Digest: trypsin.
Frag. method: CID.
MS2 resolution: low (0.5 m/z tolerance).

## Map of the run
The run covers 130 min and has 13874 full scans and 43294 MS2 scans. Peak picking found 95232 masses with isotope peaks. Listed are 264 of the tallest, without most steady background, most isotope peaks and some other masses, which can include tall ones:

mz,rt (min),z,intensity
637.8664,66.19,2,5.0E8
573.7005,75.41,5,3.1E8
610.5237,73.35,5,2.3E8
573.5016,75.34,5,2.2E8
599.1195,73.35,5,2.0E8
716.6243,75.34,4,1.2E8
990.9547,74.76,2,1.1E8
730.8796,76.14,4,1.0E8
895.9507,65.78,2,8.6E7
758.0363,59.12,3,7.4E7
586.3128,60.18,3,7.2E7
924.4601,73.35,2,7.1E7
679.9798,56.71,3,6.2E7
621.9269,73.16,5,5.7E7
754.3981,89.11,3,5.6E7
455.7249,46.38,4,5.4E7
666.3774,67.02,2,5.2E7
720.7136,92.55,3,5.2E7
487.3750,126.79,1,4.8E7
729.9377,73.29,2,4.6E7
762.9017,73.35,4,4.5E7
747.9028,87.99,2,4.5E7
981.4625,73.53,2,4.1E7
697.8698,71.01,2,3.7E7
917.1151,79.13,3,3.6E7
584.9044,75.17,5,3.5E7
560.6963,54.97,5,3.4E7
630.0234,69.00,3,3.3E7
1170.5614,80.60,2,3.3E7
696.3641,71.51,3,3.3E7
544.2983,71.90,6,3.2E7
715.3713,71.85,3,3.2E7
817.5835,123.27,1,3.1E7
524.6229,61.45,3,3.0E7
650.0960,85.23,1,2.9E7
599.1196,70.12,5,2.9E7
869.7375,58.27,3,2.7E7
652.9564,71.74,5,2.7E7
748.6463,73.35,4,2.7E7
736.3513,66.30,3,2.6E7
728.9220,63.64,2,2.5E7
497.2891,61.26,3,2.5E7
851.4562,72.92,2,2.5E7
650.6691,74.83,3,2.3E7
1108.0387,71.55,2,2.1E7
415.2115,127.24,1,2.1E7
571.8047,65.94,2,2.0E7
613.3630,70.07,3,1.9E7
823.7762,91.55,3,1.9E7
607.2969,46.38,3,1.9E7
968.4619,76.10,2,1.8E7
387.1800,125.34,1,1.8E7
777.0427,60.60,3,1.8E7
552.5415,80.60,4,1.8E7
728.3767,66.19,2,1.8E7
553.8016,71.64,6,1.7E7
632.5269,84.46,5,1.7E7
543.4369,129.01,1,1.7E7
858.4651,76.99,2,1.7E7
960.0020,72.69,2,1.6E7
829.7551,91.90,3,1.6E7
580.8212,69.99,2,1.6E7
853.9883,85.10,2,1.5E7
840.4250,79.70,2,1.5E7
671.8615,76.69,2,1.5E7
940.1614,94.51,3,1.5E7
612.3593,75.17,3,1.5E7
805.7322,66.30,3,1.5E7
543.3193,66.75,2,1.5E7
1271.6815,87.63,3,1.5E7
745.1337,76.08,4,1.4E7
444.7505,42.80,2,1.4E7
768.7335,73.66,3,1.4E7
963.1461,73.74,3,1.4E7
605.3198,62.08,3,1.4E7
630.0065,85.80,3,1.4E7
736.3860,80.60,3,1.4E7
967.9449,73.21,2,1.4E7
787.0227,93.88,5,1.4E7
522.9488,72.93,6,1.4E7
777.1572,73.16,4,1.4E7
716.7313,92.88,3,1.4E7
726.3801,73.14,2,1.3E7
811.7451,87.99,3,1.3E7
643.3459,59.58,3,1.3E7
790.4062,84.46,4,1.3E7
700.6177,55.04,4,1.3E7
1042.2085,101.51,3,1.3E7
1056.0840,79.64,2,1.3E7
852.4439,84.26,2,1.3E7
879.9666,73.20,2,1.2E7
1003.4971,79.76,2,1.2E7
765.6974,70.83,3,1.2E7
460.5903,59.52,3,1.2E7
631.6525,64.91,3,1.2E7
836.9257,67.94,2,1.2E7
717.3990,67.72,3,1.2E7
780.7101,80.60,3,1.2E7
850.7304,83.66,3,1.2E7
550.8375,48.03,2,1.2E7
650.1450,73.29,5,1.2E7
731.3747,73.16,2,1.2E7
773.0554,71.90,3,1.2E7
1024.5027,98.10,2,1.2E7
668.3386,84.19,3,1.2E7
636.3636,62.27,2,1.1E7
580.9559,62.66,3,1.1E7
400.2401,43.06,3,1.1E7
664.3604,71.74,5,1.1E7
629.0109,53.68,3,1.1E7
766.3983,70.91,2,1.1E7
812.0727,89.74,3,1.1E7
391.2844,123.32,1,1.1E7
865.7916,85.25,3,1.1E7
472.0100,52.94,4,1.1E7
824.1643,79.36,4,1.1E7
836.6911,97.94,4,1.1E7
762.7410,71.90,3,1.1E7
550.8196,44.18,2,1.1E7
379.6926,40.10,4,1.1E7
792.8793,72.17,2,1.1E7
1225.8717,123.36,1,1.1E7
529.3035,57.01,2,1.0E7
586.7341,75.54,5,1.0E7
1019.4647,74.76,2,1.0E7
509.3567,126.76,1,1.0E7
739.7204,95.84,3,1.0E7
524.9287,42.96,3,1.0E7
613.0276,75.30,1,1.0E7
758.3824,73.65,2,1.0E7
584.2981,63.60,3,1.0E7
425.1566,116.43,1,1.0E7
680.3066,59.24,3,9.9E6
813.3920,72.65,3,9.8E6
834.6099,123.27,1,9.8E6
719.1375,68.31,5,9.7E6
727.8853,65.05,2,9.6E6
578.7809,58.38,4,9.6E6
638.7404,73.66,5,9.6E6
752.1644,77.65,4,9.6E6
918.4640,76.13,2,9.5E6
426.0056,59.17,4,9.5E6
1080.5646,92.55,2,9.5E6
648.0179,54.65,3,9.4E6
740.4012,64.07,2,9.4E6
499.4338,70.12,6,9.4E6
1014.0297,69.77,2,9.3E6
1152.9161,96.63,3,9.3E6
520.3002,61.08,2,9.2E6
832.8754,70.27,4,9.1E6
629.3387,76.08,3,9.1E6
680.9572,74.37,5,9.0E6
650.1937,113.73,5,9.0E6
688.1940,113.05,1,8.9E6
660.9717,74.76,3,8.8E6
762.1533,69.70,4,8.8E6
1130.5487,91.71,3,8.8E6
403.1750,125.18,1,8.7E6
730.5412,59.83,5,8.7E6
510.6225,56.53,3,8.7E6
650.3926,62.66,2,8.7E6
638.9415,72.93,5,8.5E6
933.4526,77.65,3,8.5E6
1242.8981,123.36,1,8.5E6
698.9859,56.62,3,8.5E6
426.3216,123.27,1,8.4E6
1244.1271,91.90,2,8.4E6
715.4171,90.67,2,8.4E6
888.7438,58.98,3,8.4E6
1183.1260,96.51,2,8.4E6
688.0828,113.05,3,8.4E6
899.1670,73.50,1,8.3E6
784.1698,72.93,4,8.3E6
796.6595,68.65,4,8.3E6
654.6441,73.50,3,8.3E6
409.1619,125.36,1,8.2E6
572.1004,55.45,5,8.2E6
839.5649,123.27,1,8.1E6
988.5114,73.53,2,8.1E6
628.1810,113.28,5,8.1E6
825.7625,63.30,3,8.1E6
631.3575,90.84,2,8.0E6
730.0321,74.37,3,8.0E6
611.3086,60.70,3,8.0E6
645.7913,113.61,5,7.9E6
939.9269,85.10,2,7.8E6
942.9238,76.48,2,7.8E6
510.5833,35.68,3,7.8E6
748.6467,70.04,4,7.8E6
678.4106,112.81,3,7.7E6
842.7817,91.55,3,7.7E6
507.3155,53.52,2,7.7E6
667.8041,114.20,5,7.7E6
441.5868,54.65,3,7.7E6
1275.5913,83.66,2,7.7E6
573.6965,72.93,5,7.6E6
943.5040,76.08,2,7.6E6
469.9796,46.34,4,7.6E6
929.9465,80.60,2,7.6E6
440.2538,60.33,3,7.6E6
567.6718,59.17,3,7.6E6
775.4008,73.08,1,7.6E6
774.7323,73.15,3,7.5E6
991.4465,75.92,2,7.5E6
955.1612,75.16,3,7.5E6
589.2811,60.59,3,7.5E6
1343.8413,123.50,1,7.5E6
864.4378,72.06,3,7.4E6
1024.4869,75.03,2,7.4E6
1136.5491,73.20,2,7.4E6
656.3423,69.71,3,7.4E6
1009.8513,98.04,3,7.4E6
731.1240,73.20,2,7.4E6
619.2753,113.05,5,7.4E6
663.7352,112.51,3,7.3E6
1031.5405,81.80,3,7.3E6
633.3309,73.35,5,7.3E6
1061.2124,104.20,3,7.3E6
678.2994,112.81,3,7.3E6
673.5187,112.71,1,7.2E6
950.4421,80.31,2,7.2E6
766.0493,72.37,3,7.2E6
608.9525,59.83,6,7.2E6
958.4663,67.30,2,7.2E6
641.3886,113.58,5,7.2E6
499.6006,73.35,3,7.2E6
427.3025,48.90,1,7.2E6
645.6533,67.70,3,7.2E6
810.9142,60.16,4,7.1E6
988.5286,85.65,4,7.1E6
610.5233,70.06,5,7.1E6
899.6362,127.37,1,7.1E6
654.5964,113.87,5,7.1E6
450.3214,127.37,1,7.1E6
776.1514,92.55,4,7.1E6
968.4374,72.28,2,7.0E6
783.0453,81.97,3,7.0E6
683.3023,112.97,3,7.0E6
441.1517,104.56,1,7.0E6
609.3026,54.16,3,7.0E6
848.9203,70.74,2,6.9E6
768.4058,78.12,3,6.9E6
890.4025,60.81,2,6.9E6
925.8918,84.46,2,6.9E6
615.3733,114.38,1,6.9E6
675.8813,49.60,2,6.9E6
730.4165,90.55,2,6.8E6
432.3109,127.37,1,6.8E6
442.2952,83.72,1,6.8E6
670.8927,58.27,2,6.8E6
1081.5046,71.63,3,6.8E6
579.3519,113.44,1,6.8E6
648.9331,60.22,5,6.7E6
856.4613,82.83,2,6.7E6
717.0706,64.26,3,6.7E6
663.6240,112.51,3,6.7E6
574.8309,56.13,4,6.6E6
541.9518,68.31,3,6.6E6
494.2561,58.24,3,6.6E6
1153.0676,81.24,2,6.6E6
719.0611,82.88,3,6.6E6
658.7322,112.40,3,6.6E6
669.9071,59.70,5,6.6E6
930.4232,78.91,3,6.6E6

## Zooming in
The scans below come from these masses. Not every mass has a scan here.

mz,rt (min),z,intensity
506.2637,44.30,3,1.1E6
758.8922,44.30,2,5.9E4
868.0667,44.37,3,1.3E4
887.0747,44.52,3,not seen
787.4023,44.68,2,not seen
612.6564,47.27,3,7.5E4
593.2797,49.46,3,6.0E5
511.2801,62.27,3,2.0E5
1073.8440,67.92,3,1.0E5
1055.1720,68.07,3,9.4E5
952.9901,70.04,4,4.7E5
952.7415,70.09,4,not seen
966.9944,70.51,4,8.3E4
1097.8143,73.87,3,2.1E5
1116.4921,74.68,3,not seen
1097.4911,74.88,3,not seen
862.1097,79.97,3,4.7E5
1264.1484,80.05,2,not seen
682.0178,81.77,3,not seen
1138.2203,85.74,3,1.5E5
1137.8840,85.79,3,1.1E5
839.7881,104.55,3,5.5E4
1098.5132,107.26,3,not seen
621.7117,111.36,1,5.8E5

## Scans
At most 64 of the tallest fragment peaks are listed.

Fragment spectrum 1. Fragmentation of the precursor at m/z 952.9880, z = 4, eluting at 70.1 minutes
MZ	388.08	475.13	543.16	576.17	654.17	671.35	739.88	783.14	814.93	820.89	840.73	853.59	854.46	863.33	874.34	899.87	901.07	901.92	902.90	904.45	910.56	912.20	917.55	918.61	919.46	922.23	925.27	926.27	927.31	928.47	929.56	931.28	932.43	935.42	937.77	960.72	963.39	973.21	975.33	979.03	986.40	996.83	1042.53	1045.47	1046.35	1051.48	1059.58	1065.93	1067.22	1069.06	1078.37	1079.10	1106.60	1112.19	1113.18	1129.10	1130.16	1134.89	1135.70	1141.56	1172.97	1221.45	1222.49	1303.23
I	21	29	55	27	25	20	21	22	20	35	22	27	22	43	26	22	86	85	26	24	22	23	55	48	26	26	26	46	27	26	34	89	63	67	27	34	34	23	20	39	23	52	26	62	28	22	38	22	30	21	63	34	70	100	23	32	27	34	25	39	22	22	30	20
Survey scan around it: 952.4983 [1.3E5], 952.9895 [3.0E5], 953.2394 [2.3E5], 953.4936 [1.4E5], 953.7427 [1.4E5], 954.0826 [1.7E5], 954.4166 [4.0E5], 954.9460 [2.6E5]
Assignments: [(1112.19, "b31³⁺"), (1106.60, "y11"), (1078.37, "b30³⁺"), (1045.47, "b29³⁺"), (863.33, "b24³⁺"), (979.03, "b27³⁺"), (960.72, "b18²⁺"), (1222.49, "y23²⁺"), (475.13, "y5"), (853.59, "y24³⁺"), (576.17, "y6"), (874.34, "y9"), (1065.93, "y20²⁺"), (739.88, "b14²⁺"), (388.08, "y4"), (975.33, "y10")]
Match: RAPSVANIGSHC(cam)DLSLKIPEISIQDMTAQVTSPSGK selected as M+1
How sure: about even, 60%
Could also be: RAPSVANIGSHC(cam)DLSLKIPEISIQ(deam)DMTAQVTSPSGK - less likely, 20%; something else - less likely, 20%

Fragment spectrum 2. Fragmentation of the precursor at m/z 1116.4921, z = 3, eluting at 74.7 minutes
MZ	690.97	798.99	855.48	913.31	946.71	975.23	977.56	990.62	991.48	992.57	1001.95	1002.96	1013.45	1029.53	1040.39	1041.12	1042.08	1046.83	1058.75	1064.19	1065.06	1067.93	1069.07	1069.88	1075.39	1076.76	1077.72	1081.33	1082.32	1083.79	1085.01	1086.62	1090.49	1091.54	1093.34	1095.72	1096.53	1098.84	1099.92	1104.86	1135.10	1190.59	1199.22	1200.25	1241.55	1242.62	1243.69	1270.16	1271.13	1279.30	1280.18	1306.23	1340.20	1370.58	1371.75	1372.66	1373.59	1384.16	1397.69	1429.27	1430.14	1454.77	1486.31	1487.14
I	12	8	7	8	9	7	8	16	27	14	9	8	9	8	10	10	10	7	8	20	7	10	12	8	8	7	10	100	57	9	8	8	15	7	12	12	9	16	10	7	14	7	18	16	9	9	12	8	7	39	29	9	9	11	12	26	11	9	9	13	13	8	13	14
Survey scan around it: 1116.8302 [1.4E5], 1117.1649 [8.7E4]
Assignments: [(1279.30, "y21²⁺"), (1199.22, "y20²⁺"), (990.62, "y8"), (1429.27, "y23²⁺"), (1486.31, "y24²⁺"), (690.97, "y11²⁺"), (1077.72, "y18²⁺"), (1040.39, "y25³⁺"), (798.99, "y13²⁺"), (977.56, "y16²⁺"), (913.31, "y15²⁺"), (855.48, "y14²⁺")]
Match: ASAFNNWC(cam)ENAEEDLSEPVH(cam)C(cam)VSLNEIR
How sure: less likely, 30%
Could also be: something else - more likely than not, 70%

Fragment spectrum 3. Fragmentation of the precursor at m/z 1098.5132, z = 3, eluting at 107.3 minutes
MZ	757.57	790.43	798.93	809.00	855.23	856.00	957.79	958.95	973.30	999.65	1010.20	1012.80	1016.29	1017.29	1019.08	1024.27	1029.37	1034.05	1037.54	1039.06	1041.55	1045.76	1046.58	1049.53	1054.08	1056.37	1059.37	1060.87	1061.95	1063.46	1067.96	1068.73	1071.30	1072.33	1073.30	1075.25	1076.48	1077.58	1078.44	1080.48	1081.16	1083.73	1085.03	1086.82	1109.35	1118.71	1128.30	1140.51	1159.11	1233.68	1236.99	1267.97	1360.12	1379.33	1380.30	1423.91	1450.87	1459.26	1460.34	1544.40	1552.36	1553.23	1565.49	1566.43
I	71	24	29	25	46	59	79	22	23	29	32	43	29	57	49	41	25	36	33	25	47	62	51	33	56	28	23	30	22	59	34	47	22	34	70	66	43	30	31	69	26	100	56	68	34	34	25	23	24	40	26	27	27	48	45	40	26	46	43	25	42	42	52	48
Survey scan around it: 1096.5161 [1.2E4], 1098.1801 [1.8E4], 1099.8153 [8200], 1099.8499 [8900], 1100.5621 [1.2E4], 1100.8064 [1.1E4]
Assignments: [(957.79, "b16²⁺"), (757.57, "b13²⁺"), (1565.49, "y14"), (1379.33, "y13"), (1566.43, "y14 isotope"), (1459.26, "b25²⁺"), (1380.30, "y13 isotope"), (1552.36, "b27²⁺"), (1423.91, "b24²⁺"), (1109.35, "b19²⁺"), (798.93, "b14-H2O²⁺"), (1236.99, "b21²⁺"), (1059.37, "y10-NH3")]
Match: DSTLIMQLLRDNLTLWTSDQQDEEAGEGN selected as M+1
How sure: about even, 45%
Could also be: something else - about even, 55%

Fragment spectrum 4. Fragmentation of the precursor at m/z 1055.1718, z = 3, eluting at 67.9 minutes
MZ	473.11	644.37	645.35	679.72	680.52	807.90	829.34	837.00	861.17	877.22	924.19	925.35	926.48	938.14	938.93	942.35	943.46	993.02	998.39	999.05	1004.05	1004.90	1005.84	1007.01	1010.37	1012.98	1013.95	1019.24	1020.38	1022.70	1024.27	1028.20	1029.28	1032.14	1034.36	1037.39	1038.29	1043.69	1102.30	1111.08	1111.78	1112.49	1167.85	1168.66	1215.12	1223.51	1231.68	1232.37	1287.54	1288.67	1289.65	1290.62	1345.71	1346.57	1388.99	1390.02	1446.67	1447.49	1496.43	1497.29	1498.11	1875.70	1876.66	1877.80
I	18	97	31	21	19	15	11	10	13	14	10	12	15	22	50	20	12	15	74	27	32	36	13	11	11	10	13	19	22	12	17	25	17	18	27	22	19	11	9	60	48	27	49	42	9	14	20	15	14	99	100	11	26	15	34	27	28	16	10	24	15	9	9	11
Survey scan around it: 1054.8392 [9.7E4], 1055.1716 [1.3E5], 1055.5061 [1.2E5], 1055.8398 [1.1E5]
Assignments: [(1288.67, "y22²⁺"), (644.37, "y11²⁺ or b12²⁺"), (998.39, "y26³⁺"), (1111.08, "y19²⁺"), (1167.85, "y20²⁺"), (1388.99, "y24²⁺"), (1004.05, "y17²⁺"), (1446.67, "y25²⁺"), (1231.68, "y21²⁺"), (942.35, "b9"), (473.11, "y4"), (926.48, "y24³⁺"), (807.90, "y14²⁺"), (1287.54, "y11 or b12"), (877.22, "y7"), (943.46, "b9 isotope"), (829.34, "b8"), (1875.70, "y16 or b17")]
Match: AVTDSINQLITMC(cam)TQQAPGQKEC(cam)DNALR selected as M+1
How sure: highly likely, 85%
Could also be: something else - less likely, 15%

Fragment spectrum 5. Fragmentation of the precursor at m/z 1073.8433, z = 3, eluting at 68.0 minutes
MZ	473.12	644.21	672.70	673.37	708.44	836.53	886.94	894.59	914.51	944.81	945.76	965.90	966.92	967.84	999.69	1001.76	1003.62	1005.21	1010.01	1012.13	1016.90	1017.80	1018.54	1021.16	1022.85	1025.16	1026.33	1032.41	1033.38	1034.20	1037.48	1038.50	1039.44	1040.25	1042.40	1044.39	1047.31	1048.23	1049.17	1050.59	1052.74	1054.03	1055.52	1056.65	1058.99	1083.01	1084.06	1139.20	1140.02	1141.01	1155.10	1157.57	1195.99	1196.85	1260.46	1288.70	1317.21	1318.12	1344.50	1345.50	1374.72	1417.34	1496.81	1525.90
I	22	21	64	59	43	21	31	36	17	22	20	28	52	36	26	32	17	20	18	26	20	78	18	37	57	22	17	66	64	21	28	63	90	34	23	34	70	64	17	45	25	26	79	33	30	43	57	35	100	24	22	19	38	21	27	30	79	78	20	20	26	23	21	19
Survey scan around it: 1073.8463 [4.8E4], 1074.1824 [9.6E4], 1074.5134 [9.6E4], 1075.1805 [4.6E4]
Assignments: [(1140.02, "y19²⁺"), (1055.52, "b10"), (1032.41, "y17²⁺"), (966.92, "y16²⁺"), (708.44, "y12²⁺"), (1083.01, "y18²⁺"), (1195.99, "y20²⁺"), (1056.65, "b10 isotope"), (886.94, "y15²⁺"), (1037.48, "b10-H2O"), (1260.46, "y21²⁺"), (1417.34, "y24²⁺"), (473.12, "y4"), (836.53, "y14²⁺"), (1344.50, "y11"), (1345.50, "y11 isotope"), (914.51, "a9")]
Match: AVTDSINQLITMC(cam)TQQAPGQKE(cam)C(cam)DNALR
How sure: less likely, 15%
Could also be: AVTDSINQLITMC(cam)TQQAPGQKEC(cam)D(cam)NALR - less likely, 10%; AVTDSINQLITMC(cam)TQQAPGQK(cam)EC(cam)DNALR - less likely, 10%; something else - more likely than not, 65%

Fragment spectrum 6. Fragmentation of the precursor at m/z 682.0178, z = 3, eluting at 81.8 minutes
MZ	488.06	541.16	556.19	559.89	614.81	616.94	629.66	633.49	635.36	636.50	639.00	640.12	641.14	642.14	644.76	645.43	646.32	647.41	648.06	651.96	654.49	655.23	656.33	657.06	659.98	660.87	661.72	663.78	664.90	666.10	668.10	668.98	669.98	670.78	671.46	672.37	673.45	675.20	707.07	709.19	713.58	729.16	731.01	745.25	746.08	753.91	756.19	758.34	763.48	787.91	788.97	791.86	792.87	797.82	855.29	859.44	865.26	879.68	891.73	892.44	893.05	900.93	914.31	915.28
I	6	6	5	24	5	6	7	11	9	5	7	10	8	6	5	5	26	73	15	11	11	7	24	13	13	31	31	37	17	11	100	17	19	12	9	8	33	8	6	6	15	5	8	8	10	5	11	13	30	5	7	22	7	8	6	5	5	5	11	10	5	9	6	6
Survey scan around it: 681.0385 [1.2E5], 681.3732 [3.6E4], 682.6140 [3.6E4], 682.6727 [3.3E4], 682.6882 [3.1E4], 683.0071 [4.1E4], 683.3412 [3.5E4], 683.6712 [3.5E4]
Assignments: -
Match: no confident match

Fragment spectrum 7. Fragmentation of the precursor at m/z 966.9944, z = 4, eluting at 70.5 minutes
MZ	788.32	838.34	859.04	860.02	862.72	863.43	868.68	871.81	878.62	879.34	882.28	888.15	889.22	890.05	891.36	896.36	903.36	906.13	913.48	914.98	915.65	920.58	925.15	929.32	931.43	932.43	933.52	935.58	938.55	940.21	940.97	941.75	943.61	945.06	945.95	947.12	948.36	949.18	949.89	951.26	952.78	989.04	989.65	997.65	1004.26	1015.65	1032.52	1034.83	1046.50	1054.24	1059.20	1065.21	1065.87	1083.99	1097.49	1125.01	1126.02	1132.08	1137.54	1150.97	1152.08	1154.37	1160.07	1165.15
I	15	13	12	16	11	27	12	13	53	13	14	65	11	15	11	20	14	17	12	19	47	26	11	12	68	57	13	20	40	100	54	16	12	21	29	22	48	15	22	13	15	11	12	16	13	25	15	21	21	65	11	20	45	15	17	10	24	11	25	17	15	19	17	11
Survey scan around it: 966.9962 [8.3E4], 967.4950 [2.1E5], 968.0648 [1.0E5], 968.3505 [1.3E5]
Assignments: -
Match: unknown

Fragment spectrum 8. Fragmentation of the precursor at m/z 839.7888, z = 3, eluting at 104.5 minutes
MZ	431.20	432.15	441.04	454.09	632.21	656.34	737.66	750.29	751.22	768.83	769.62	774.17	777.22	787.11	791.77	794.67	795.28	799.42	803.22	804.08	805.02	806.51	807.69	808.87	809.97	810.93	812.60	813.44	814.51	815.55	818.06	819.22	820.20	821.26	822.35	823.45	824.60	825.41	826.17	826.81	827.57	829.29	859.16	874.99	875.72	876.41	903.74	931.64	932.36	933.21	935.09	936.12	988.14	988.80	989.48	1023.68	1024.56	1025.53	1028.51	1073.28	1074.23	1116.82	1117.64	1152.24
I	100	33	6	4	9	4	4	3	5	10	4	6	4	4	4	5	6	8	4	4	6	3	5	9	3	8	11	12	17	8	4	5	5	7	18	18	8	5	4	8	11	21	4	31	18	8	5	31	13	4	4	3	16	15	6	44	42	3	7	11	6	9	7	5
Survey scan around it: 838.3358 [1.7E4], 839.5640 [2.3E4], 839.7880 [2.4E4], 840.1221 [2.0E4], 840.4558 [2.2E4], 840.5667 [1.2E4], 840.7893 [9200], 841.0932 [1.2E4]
Assignments: [(1023.68, "y17²⁺"), (874.99, "y14²⁺"), (931.64, "y15²⁺"), (988.14, "y16²⁺"), (1073.28, "y18²⁺"), (768.83, "y20³⁺"), (1116.82, "y19²⁺"), (1152.24, "y20²⁺"), (656.34, "b7"), (737.66, "y12²⁺")]
Match: VDASVALLC(cam)DIQNTIINNLFRK
How sure: highly likely, 90%
Could also be: none in contention

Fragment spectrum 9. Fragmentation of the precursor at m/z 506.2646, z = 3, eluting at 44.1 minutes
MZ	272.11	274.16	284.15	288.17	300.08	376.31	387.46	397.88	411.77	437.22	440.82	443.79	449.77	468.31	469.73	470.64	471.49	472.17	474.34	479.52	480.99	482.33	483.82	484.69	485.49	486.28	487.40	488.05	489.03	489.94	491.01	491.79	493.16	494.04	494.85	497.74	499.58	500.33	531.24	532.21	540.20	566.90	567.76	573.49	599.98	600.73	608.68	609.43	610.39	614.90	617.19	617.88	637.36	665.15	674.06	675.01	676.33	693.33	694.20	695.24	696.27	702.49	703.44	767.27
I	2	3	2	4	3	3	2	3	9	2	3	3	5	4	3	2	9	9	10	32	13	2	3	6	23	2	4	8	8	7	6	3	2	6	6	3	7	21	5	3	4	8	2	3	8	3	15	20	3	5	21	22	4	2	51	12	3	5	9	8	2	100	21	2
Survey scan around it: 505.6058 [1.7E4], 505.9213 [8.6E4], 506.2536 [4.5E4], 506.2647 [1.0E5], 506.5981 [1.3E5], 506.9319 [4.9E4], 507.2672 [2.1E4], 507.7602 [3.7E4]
Assignments: [(702.49, "y12²⁺"), (674.06, "y11²⁺"), (500.33, "prec-H2O³⁺"), (617.19, "y10²⁺"), (474.34, "y4"), (637.36, "y5"), (274.16, "y2"), (284.15, "b3")]
Match: IGITNHDEYSLVR
How sure: almost certain, 99%
Could also be: none in contention

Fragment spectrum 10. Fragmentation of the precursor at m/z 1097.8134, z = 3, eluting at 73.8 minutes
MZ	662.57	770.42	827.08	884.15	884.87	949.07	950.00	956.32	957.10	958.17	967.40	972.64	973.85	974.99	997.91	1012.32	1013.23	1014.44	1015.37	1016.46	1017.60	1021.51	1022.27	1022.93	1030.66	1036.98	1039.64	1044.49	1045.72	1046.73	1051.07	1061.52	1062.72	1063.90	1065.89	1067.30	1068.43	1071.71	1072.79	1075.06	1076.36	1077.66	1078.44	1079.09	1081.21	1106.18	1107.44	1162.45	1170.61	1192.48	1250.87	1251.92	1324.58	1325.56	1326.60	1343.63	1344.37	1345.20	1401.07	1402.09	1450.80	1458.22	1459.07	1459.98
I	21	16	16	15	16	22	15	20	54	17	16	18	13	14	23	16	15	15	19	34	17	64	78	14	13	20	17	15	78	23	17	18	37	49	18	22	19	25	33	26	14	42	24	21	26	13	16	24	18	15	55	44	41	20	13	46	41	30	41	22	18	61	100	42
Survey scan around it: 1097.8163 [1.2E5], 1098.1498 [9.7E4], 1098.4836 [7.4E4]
Assignments: [(1021.51, "y25³⁺"), (1458.22, "y24²⁺"), (1250.87, "y21²⁺"), (1343.63, "y22²⁺"), (1324.58, "b23²⁺"), (1401.07, "y23²⁺"), (1081.21, "b9"), (949.07, "y16²⁺"), (662.57, "y11²⁺"), (1170.61, "y20²⁺"), (972.64, "y24³⁺ or y8-H2O"), (770.42, "y13²⁺"), (827.08, "y14²⁺"), (884.87, "y15²⁺"), (1106.18, "y19²⁺")]
Match: ASAFNN(deam)WC(cam)ENAEEDLSEPVHC(cam)VSLNEIR
How sure: more likely than not, 65%
Could also be: ASAFN(deam)NWC(cam)ENAEEDLSEPVHC(cam)VSLNEIR - less likely, 15%; something else - less likely, 20%

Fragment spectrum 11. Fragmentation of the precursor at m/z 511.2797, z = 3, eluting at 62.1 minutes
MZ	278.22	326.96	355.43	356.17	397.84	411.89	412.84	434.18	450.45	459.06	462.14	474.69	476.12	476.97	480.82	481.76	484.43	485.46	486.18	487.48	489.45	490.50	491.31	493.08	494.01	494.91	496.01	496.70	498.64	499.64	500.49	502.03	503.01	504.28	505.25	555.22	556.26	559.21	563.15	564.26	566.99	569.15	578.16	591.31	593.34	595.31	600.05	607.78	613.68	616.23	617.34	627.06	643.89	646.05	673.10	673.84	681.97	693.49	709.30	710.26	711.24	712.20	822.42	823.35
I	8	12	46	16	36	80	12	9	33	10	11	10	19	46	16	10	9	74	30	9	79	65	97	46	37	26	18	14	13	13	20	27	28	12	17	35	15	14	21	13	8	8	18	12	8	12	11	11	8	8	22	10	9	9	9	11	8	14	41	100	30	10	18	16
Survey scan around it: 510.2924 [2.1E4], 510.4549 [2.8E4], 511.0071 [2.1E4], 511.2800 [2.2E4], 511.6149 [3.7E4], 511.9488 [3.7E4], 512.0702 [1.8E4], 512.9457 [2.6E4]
Assignments: [(710.26, "y5"), (411.89, "b7²⁺"), (489.45, "y8²⁺"), (485.46, "b8²⁺"), (355.43, "b6²⁺"), (709.30, "b6"), (555.22, "b4"), (711.24, "y5 isotope"), (563.15, "y4"), (822.42, "b7"), (556.26, "b4 isotope"), (693.49, "b11²⁺"), (434.18, "y3"), (278.22, "b4²⁺")]
Match: (cam)-IRVEPGLFEWTK
How sure: about even, 55%
Could also be: IRVE(cam)PGLFEWTK - less likely, 20%; something else - less likely, 25%

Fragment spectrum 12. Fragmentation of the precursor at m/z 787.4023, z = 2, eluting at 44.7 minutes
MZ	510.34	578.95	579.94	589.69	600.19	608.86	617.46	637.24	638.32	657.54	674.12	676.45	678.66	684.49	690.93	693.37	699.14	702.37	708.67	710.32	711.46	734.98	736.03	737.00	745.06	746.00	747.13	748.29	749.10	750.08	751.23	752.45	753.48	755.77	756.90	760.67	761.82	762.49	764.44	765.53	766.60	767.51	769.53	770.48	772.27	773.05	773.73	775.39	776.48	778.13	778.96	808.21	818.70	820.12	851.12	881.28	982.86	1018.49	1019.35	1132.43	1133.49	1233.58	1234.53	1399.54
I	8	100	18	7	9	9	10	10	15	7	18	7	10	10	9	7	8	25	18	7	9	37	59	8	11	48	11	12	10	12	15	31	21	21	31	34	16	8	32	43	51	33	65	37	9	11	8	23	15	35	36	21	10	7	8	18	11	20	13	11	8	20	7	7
Compared with scan 9, this peptide measures about 57.02 Da heavier. Shared peaks include that scan's y5, y10²⁺, y11²⁺ and y12²⁺.
Assignments: [(766.60, "y6"), (778.13, "prec-H2O²⁺"), (767.51, "y6 isotope"), (702.37, "y12²⁺"), (808.21, "b7"), (1233.58, "y10"), (1018.49, "y8"), (674.12, "y11²⁺"), (881.28, "y7"), (1019.35, "y8 isotope"), (1132.43, "y9"), (637.24, "y5"), (617.46, "y10²⁺"), (1133.49, "y9 isotope"), (1399.54, "b12"), (1234.53, "y10 isotope"), (693.37, "b6"), (676.45, "b6-NH3")]
Match: (cam)-IGITNHDEYSLVR
How sure: more likely than not, 80%
Could also be: something else - less likely, 20%

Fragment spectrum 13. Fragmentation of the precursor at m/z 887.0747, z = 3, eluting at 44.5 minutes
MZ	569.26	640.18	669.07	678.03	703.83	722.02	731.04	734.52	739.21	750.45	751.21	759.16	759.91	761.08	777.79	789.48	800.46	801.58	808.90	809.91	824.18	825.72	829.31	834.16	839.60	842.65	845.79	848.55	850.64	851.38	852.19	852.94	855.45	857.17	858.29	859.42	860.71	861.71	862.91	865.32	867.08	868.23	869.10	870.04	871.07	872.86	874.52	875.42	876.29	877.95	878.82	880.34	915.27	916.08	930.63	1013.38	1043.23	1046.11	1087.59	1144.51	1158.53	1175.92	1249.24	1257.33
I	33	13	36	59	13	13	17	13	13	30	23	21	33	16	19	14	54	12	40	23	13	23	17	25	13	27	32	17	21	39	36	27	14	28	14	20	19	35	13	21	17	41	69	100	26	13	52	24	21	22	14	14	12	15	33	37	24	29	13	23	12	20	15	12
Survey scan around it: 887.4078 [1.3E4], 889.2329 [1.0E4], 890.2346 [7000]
Assignments: [(678.03, "b13²⁺"), (800.46, "y7"), (868.23, "y15²⁺"), (808.90, "b15²⁺"), (930.63, "b17²⁺"), (569.26, "b5"), (1046.11, "y19²⁺"), (1043.23, "y9"), (640.18, "y6"), (872.86, "b16²⁺"), (703.83, "y12²⁺"), (915.27, "y8"), (801.58, "y7 isotope"), (1257.33, "b23²⁺ or y23-H2O²⁺")]
Match: (cam)-ARVANPSGNLTDTYVQDC(cam)GDGTYK
How sure: about even, 60%
Could also be: something else - about even, 40%

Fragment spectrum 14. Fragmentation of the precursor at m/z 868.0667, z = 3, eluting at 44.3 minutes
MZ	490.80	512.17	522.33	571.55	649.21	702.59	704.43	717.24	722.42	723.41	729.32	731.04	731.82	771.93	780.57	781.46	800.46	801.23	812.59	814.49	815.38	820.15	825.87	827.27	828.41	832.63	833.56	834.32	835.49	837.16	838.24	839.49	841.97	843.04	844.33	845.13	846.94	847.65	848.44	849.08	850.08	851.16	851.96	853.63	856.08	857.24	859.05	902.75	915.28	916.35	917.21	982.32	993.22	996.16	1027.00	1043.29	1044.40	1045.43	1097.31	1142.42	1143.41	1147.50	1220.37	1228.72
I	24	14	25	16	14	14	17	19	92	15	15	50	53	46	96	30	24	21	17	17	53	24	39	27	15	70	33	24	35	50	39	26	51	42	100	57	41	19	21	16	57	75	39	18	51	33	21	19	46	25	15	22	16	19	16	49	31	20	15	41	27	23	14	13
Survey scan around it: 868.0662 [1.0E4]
Assignments: [(844.33, "b16²⁺ or y23³⁺"), (780.57, "b15²⁺"), (731.04, "b14²⁺"), (1043.29, "y9"), (915.28, "y8"), (1142.42, "y10"), (1044.40, "y9 isotope"), (1143.41, "y10 isotope"), (916.35, "y8 isotope"), (522.33, "y9²⁺"), (490.80, "b10²⁺"), (800.46, "y7"), (1147.50, "b22²⁺"), (982.32, "b18²⁺"), (512.17, "b5"), (649.21, "b13²⁺"), (1228.72, "b23²⁺")]
Match: ARVANPSGNLTDTYVQDC(cam)GDGTYK
How sure: highly likely, 90%
Could also be: none in contention

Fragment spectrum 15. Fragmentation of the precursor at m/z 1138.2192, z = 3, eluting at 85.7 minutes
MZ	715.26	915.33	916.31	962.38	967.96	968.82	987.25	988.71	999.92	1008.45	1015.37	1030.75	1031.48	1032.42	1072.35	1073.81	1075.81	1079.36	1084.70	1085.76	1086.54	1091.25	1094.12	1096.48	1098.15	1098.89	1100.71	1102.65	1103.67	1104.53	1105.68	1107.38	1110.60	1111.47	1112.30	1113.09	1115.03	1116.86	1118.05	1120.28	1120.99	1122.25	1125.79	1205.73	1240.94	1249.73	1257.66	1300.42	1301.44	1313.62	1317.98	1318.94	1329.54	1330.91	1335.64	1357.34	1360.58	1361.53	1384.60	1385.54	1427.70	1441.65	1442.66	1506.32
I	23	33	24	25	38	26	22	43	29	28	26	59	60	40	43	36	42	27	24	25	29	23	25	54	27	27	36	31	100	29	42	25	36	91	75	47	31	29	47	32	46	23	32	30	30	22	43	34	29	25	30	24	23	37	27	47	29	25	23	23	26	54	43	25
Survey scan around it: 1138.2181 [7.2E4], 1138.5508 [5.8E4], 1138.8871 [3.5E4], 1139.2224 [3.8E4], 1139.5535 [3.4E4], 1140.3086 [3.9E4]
Assignments: [(1441.65, "b27²⁺"), (1300.42, "y23²⁺"), (915.33, "y8"), (1102.65, "y20²⁺"), (1360.58, "y12"), (1427.70, "y26²⁺"), (1085.76, "y10"), (1313.62, "b24²⁺"), (1361.53, "y12 isotope"), (916.31, "y8 isotope"), (715.26, "y6"), (1384.60, "b26²⁺")]
Match: RC(cam)PSGPGTFTFQTSQGNDIFQAVEAAIQQQK selected as M+1
How sure: less likely, 35%
Could also be: something else - more likely than not, 65%

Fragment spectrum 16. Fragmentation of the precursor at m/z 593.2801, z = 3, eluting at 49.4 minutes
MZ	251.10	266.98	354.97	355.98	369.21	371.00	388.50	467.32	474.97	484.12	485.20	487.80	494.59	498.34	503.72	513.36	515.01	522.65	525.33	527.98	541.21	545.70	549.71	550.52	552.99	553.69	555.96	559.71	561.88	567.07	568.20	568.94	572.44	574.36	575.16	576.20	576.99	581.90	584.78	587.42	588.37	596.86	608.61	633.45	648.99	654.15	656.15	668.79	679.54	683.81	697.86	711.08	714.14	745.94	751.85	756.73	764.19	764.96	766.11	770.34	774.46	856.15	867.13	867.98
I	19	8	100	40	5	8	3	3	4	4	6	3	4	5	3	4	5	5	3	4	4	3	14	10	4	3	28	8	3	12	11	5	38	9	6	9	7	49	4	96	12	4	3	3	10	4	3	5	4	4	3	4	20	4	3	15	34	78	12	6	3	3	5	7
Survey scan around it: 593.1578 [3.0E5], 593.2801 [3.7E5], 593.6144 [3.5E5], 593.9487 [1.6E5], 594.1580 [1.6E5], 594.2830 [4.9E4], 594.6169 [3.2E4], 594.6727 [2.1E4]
Assignments: [(587.42, "prec-H2O³⁺"), (764.19, "y12²⁺"), (555.96, "y13³⁺"), (714.14, "y11²⁺"), (251.10, "b2"), (369.21, "y3"), (541.21, "y4"), (467.32, "b4")]
Match: LHTDDELNWLD(cam)HGR
How sure: less likely, 25%
Could also be: LHTDDE(cam)LNWLDHGR - less likely, 10%; LHTDDELNWLDH(cam)GR - less likely, 5%; LHTDD(cam)ELNWLDHGR - less likely, 5%; something else - about even, 55%

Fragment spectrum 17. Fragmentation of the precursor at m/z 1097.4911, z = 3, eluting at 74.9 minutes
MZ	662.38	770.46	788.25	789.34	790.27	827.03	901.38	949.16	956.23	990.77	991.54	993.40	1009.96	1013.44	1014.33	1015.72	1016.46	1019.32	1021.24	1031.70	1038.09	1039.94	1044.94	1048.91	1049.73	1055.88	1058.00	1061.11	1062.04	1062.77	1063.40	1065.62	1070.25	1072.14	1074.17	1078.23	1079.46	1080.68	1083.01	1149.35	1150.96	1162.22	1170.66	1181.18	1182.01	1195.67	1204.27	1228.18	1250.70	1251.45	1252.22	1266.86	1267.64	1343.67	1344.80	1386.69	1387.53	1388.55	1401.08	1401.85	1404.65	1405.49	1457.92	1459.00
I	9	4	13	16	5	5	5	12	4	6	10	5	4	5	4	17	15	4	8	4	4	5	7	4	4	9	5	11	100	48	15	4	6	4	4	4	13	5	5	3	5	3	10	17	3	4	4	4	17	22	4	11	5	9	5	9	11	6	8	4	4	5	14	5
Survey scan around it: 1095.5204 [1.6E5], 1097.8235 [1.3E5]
Assignments: [(1250.70, "y21²⁺"), (1063.40, "b9-NH3"), (1457.92, "y24²⁺"), (949.16, "y16²⁺"), (1170.66, "y20²⁺"), (1343.67, "y22²⁺"), (662.38, "y11²⁺"), (1401.08, "y23²⁺"), (1013.44, "y17²⁺"), (1150.96, "b20²⁺"), (827.03, "y14²⁺")]
Match: ASAFNNWC(cam)ENAEEDLSEPVHC(cam)VSLNEIR
How sure: highly likely, 90%
Could also be: none in contention

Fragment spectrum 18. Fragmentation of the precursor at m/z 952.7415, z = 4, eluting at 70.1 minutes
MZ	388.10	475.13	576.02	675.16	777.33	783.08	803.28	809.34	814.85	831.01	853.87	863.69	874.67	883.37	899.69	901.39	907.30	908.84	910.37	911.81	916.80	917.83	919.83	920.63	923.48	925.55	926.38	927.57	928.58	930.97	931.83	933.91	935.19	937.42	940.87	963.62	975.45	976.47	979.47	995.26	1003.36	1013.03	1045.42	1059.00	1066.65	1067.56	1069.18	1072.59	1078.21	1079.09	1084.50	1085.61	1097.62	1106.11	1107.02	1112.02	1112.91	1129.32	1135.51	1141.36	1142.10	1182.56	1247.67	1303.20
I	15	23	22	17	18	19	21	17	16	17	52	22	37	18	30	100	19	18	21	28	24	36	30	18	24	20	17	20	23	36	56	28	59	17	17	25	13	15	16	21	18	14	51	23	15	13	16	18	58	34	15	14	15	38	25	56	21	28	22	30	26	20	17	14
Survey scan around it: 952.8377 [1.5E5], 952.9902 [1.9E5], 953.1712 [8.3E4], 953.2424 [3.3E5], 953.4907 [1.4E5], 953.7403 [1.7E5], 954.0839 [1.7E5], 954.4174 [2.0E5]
Assignments: [(1078.21, "b30³⁺"), (1112.02, "b31³⁺"), (853.87, "y24³⁺"), (1045.42, "b29³⁺"), (874.67, "y9"), (475.13, "y5"), (803.28, "y8"), (809.34, "b8 or y23-H2O³⁺"), (388.10, "y4"), (975.45, "y10")]
Match: RAPSVANIGSHC(cam)DLSLKIPEISIQDMTAQVTSPSGK
How sure: highly likely, 90%
Could also be: none in contention

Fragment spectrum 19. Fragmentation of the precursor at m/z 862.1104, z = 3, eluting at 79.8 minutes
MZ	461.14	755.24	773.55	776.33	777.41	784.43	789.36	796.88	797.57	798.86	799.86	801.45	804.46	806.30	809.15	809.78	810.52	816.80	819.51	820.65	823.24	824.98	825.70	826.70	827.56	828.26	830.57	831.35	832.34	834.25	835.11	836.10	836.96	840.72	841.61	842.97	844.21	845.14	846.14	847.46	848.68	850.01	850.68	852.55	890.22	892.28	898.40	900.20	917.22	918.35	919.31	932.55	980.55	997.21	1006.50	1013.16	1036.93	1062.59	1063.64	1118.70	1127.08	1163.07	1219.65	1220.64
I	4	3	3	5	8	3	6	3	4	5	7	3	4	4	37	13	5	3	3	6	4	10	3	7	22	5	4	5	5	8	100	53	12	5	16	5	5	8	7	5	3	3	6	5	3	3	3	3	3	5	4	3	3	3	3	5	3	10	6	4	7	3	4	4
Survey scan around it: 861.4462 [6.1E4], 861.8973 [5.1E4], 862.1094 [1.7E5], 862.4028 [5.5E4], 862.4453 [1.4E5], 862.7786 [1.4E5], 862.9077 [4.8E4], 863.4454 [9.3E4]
Assignments: -
Match: unassigned

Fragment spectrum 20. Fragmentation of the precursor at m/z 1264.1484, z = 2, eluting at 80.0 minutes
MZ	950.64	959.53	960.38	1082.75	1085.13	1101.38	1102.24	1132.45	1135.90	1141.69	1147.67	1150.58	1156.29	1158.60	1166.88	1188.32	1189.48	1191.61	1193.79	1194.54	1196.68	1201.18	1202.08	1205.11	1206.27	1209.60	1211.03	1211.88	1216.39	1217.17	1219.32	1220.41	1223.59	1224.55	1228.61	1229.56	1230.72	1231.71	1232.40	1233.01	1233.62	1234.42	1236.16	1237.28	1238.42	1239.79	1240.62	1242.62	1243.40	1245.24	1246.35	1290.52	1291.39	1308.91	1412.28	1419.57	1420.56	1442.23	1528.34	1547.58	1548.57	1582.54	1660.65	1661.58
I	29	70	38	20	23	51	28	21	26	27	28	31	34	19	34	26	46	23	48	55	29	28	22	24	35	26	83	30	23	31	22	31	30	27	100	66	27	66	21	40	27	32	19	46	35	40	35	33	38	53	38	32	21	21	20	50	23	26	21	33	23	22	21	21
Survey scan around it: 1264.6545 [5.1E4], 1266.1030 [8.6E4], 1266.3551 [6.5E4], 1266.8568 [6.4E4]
Assignments: [(1228.61, "y22²⁺"), (959.53, "y18²⁺"), (1419.57, "y13"), (1189.48, "y11"), (1547.58, "y14"), (1290.52, "y12"), (1420.56, "y13 isotope"), (1548.57, "y14 isotope"), (1132.45, "y10"), (1660.65, "y15"), (1661.58, "y15 isotope"), (1291.39, "y12 isotope")]
Match: AYFLDGSLLKETGTLESQLEANK
How sure: highly likely, 90%
Could also be: none in contention

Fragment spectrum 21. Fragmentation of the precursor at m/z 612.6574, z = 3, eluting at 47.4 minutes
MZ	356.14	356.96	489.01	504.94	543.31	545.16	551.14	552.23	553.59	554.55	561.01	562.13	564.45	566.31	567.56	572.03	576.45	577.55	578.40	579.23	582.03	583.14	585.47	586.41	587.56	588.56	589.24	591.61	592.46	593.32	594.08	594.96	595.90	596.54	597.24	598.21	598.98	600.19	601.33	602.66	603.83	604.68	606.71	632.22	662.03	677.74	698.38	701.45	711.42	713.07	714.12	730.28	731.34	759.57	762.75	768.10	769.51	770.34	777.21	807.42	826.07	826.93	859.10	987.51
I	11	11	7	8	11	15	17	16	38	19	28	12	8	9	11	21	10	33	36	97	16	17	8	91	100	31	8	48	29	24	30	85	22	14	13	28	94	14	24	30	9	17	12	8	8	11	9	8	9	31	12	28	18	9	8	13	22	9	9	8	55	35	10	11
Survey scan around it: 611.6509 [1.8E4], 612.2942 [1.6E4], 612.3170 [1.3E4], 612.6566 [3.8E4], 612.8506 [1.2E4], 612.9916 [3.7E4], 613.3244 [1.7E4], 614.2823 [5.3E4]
Assignments: [(587.56, "y10²⁺"), (826.07, "y14²⁺"), (553.59, "b10²⁺"), (713.07, "y12²⁺"), (602.66, "b11²⁺"), (730.28, "y6"), (769.51, "y13²⁺"), (606.71, "prec-H2O³⁺"), (987.51, "y8"), (576.45, "y4")]
Match: (cam)-GALIHNVSKEPGGWWK
How sure: about even, 45%
Could also be: something else - about even, 55%

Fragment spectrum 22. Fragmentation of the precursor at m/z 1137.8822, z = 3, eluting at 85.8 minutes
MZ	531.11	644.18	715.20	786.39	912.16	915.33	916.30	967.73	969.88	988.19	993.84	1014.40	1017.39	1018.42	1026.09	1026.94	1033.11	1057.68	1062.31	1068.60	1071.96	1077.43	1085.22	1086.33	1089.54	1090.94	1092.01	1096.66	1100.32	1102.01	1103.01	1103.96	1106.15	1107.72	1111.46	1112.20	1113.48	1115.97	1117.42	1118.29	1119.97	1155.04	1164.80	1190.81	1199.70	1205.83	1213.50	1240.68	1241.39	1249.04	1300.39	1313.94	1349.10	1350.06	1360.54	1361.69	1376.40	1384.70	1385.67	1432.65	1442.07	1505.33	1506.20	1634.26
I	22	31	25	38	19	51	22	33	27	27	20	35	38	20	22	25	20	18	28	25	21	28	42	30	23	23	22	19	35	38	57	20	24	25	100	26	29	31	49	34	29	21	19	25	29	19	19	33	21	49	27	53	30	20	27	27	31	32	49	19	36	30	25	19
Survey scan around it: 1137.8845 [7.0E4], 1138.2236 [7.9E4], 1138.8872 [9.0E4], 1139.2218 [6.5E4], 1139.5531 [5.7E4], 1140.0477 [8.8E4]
Assignments: [(1103.01, "y20²⁺"), (1313.94, "b24²⁺"), (915.33, "y8"), (1249.04, "b23²⁺"), (1085.22, "y10"), (786.39, "y7"), (1017.39, "b19-H2O²⁺"), (1014.40, "y9"), (1100.32, "b20²⁺"), (1384.70, "b26²⁺"), (644.18, "y5"), (1086.33, "y10 isotope"), (1505.33, "b28²⁺"), (1349.10, "b25²⁺"), (1199.70, "b22²⁺"), (988.19, "y18²⁺"), (1360.54, "y12"), (1300.39, "y23²⁺"), (969.88, "b18²⁺"), (1361.69, "y12 isotope"), (1026.94, "b19²⁺"), (715.20, "y6"), (1090.94, "b20-H2O²⁺"), (531.11, "y4"), (916.30, "y8 isotope"), (1155.04, "b21-H2O²⁺"), (1213.50, "y11"), (912.16, "b17²⁺")]
Match: RC(cam)PSGPGTFTFQTSQGNDIFQAVEAAIQQQK
How sure: almost certain, 99%
Could also be: none in contention

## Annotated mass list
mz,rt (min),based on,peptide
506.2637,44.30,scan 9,IGITNHDEYSLVR
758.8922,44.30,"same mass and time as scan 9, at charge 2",IGITNHDEYSLVR
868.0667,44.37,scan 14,ARVANPSGNLTDTYVQDC(cam)GDGTYK
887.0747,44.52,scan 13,(cam)-ARVANPSGNLTDTYVQDC(cam)GDGTYK (uncertain)
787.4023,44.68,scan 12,(cam)-IGITNHDEYSLVR (uncertain)
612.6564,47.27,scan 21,(cam)-GALIHNVSKEPGGWWK (only a guess)
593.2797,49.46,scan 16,LHTDDELNWLD(cam)HGR (only a guess)
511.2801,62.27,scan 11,(cam)-IRVEPGLFEWTK (uncertain)
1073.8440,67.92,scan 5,AVTDSINQLITMC(cam)TQQAPGQKE(cam)C(cam)DNALR (only a guess)
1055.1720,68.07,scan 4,AVTDSINQLITMC(cam)TQQAPGQKEC(cam)DNALR selected as M+1
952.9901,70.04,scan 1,RAPSVANIGSHC(cam)DLSLKIPEISIQDMTAQVTSPSGK selected as M+1 (uncertain)
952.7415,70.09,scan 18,RAPSVANIGSHC(cam)DLSLKIPEISIQDMTAQVTSPSGK
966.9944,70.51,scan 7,not assigned
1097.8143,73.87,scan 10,ASAFNN(deam)WC(cam)ENAEEDLSEPVHC(cam)VSLNEIR (site uncertain)
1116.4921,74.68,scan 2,ASAFNNWC(cam)ENAEEDLSEPVH(cam)C(cam)VSLNEIR (only a guess)
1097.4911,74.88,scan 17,ASAFNNWC(cam)ENAEEDLSEPVHC(cam)VSLNEIR
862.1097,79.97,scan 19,not assigned
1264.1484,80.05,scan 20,AYFLDGSLLKETGTLESQLEANK
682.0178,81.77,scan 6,not assigned
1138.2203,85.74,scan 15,RC(cam)PSGPGTFTFQTSQGNDIFQAVEAAIQQQK selected as M+1 (only a guess)
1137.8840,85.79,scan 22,RC(cam)PSGPGTFTFQTSQGNDIFQAVEAAIQQQK
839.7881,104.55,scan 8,VDASVALLC(cam)DIQNTIINNLFRK
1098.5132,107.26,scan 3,DSTLIMQLLRDNLTLWTSDQQDEEAGEGN selected as M+1 (only a guess)
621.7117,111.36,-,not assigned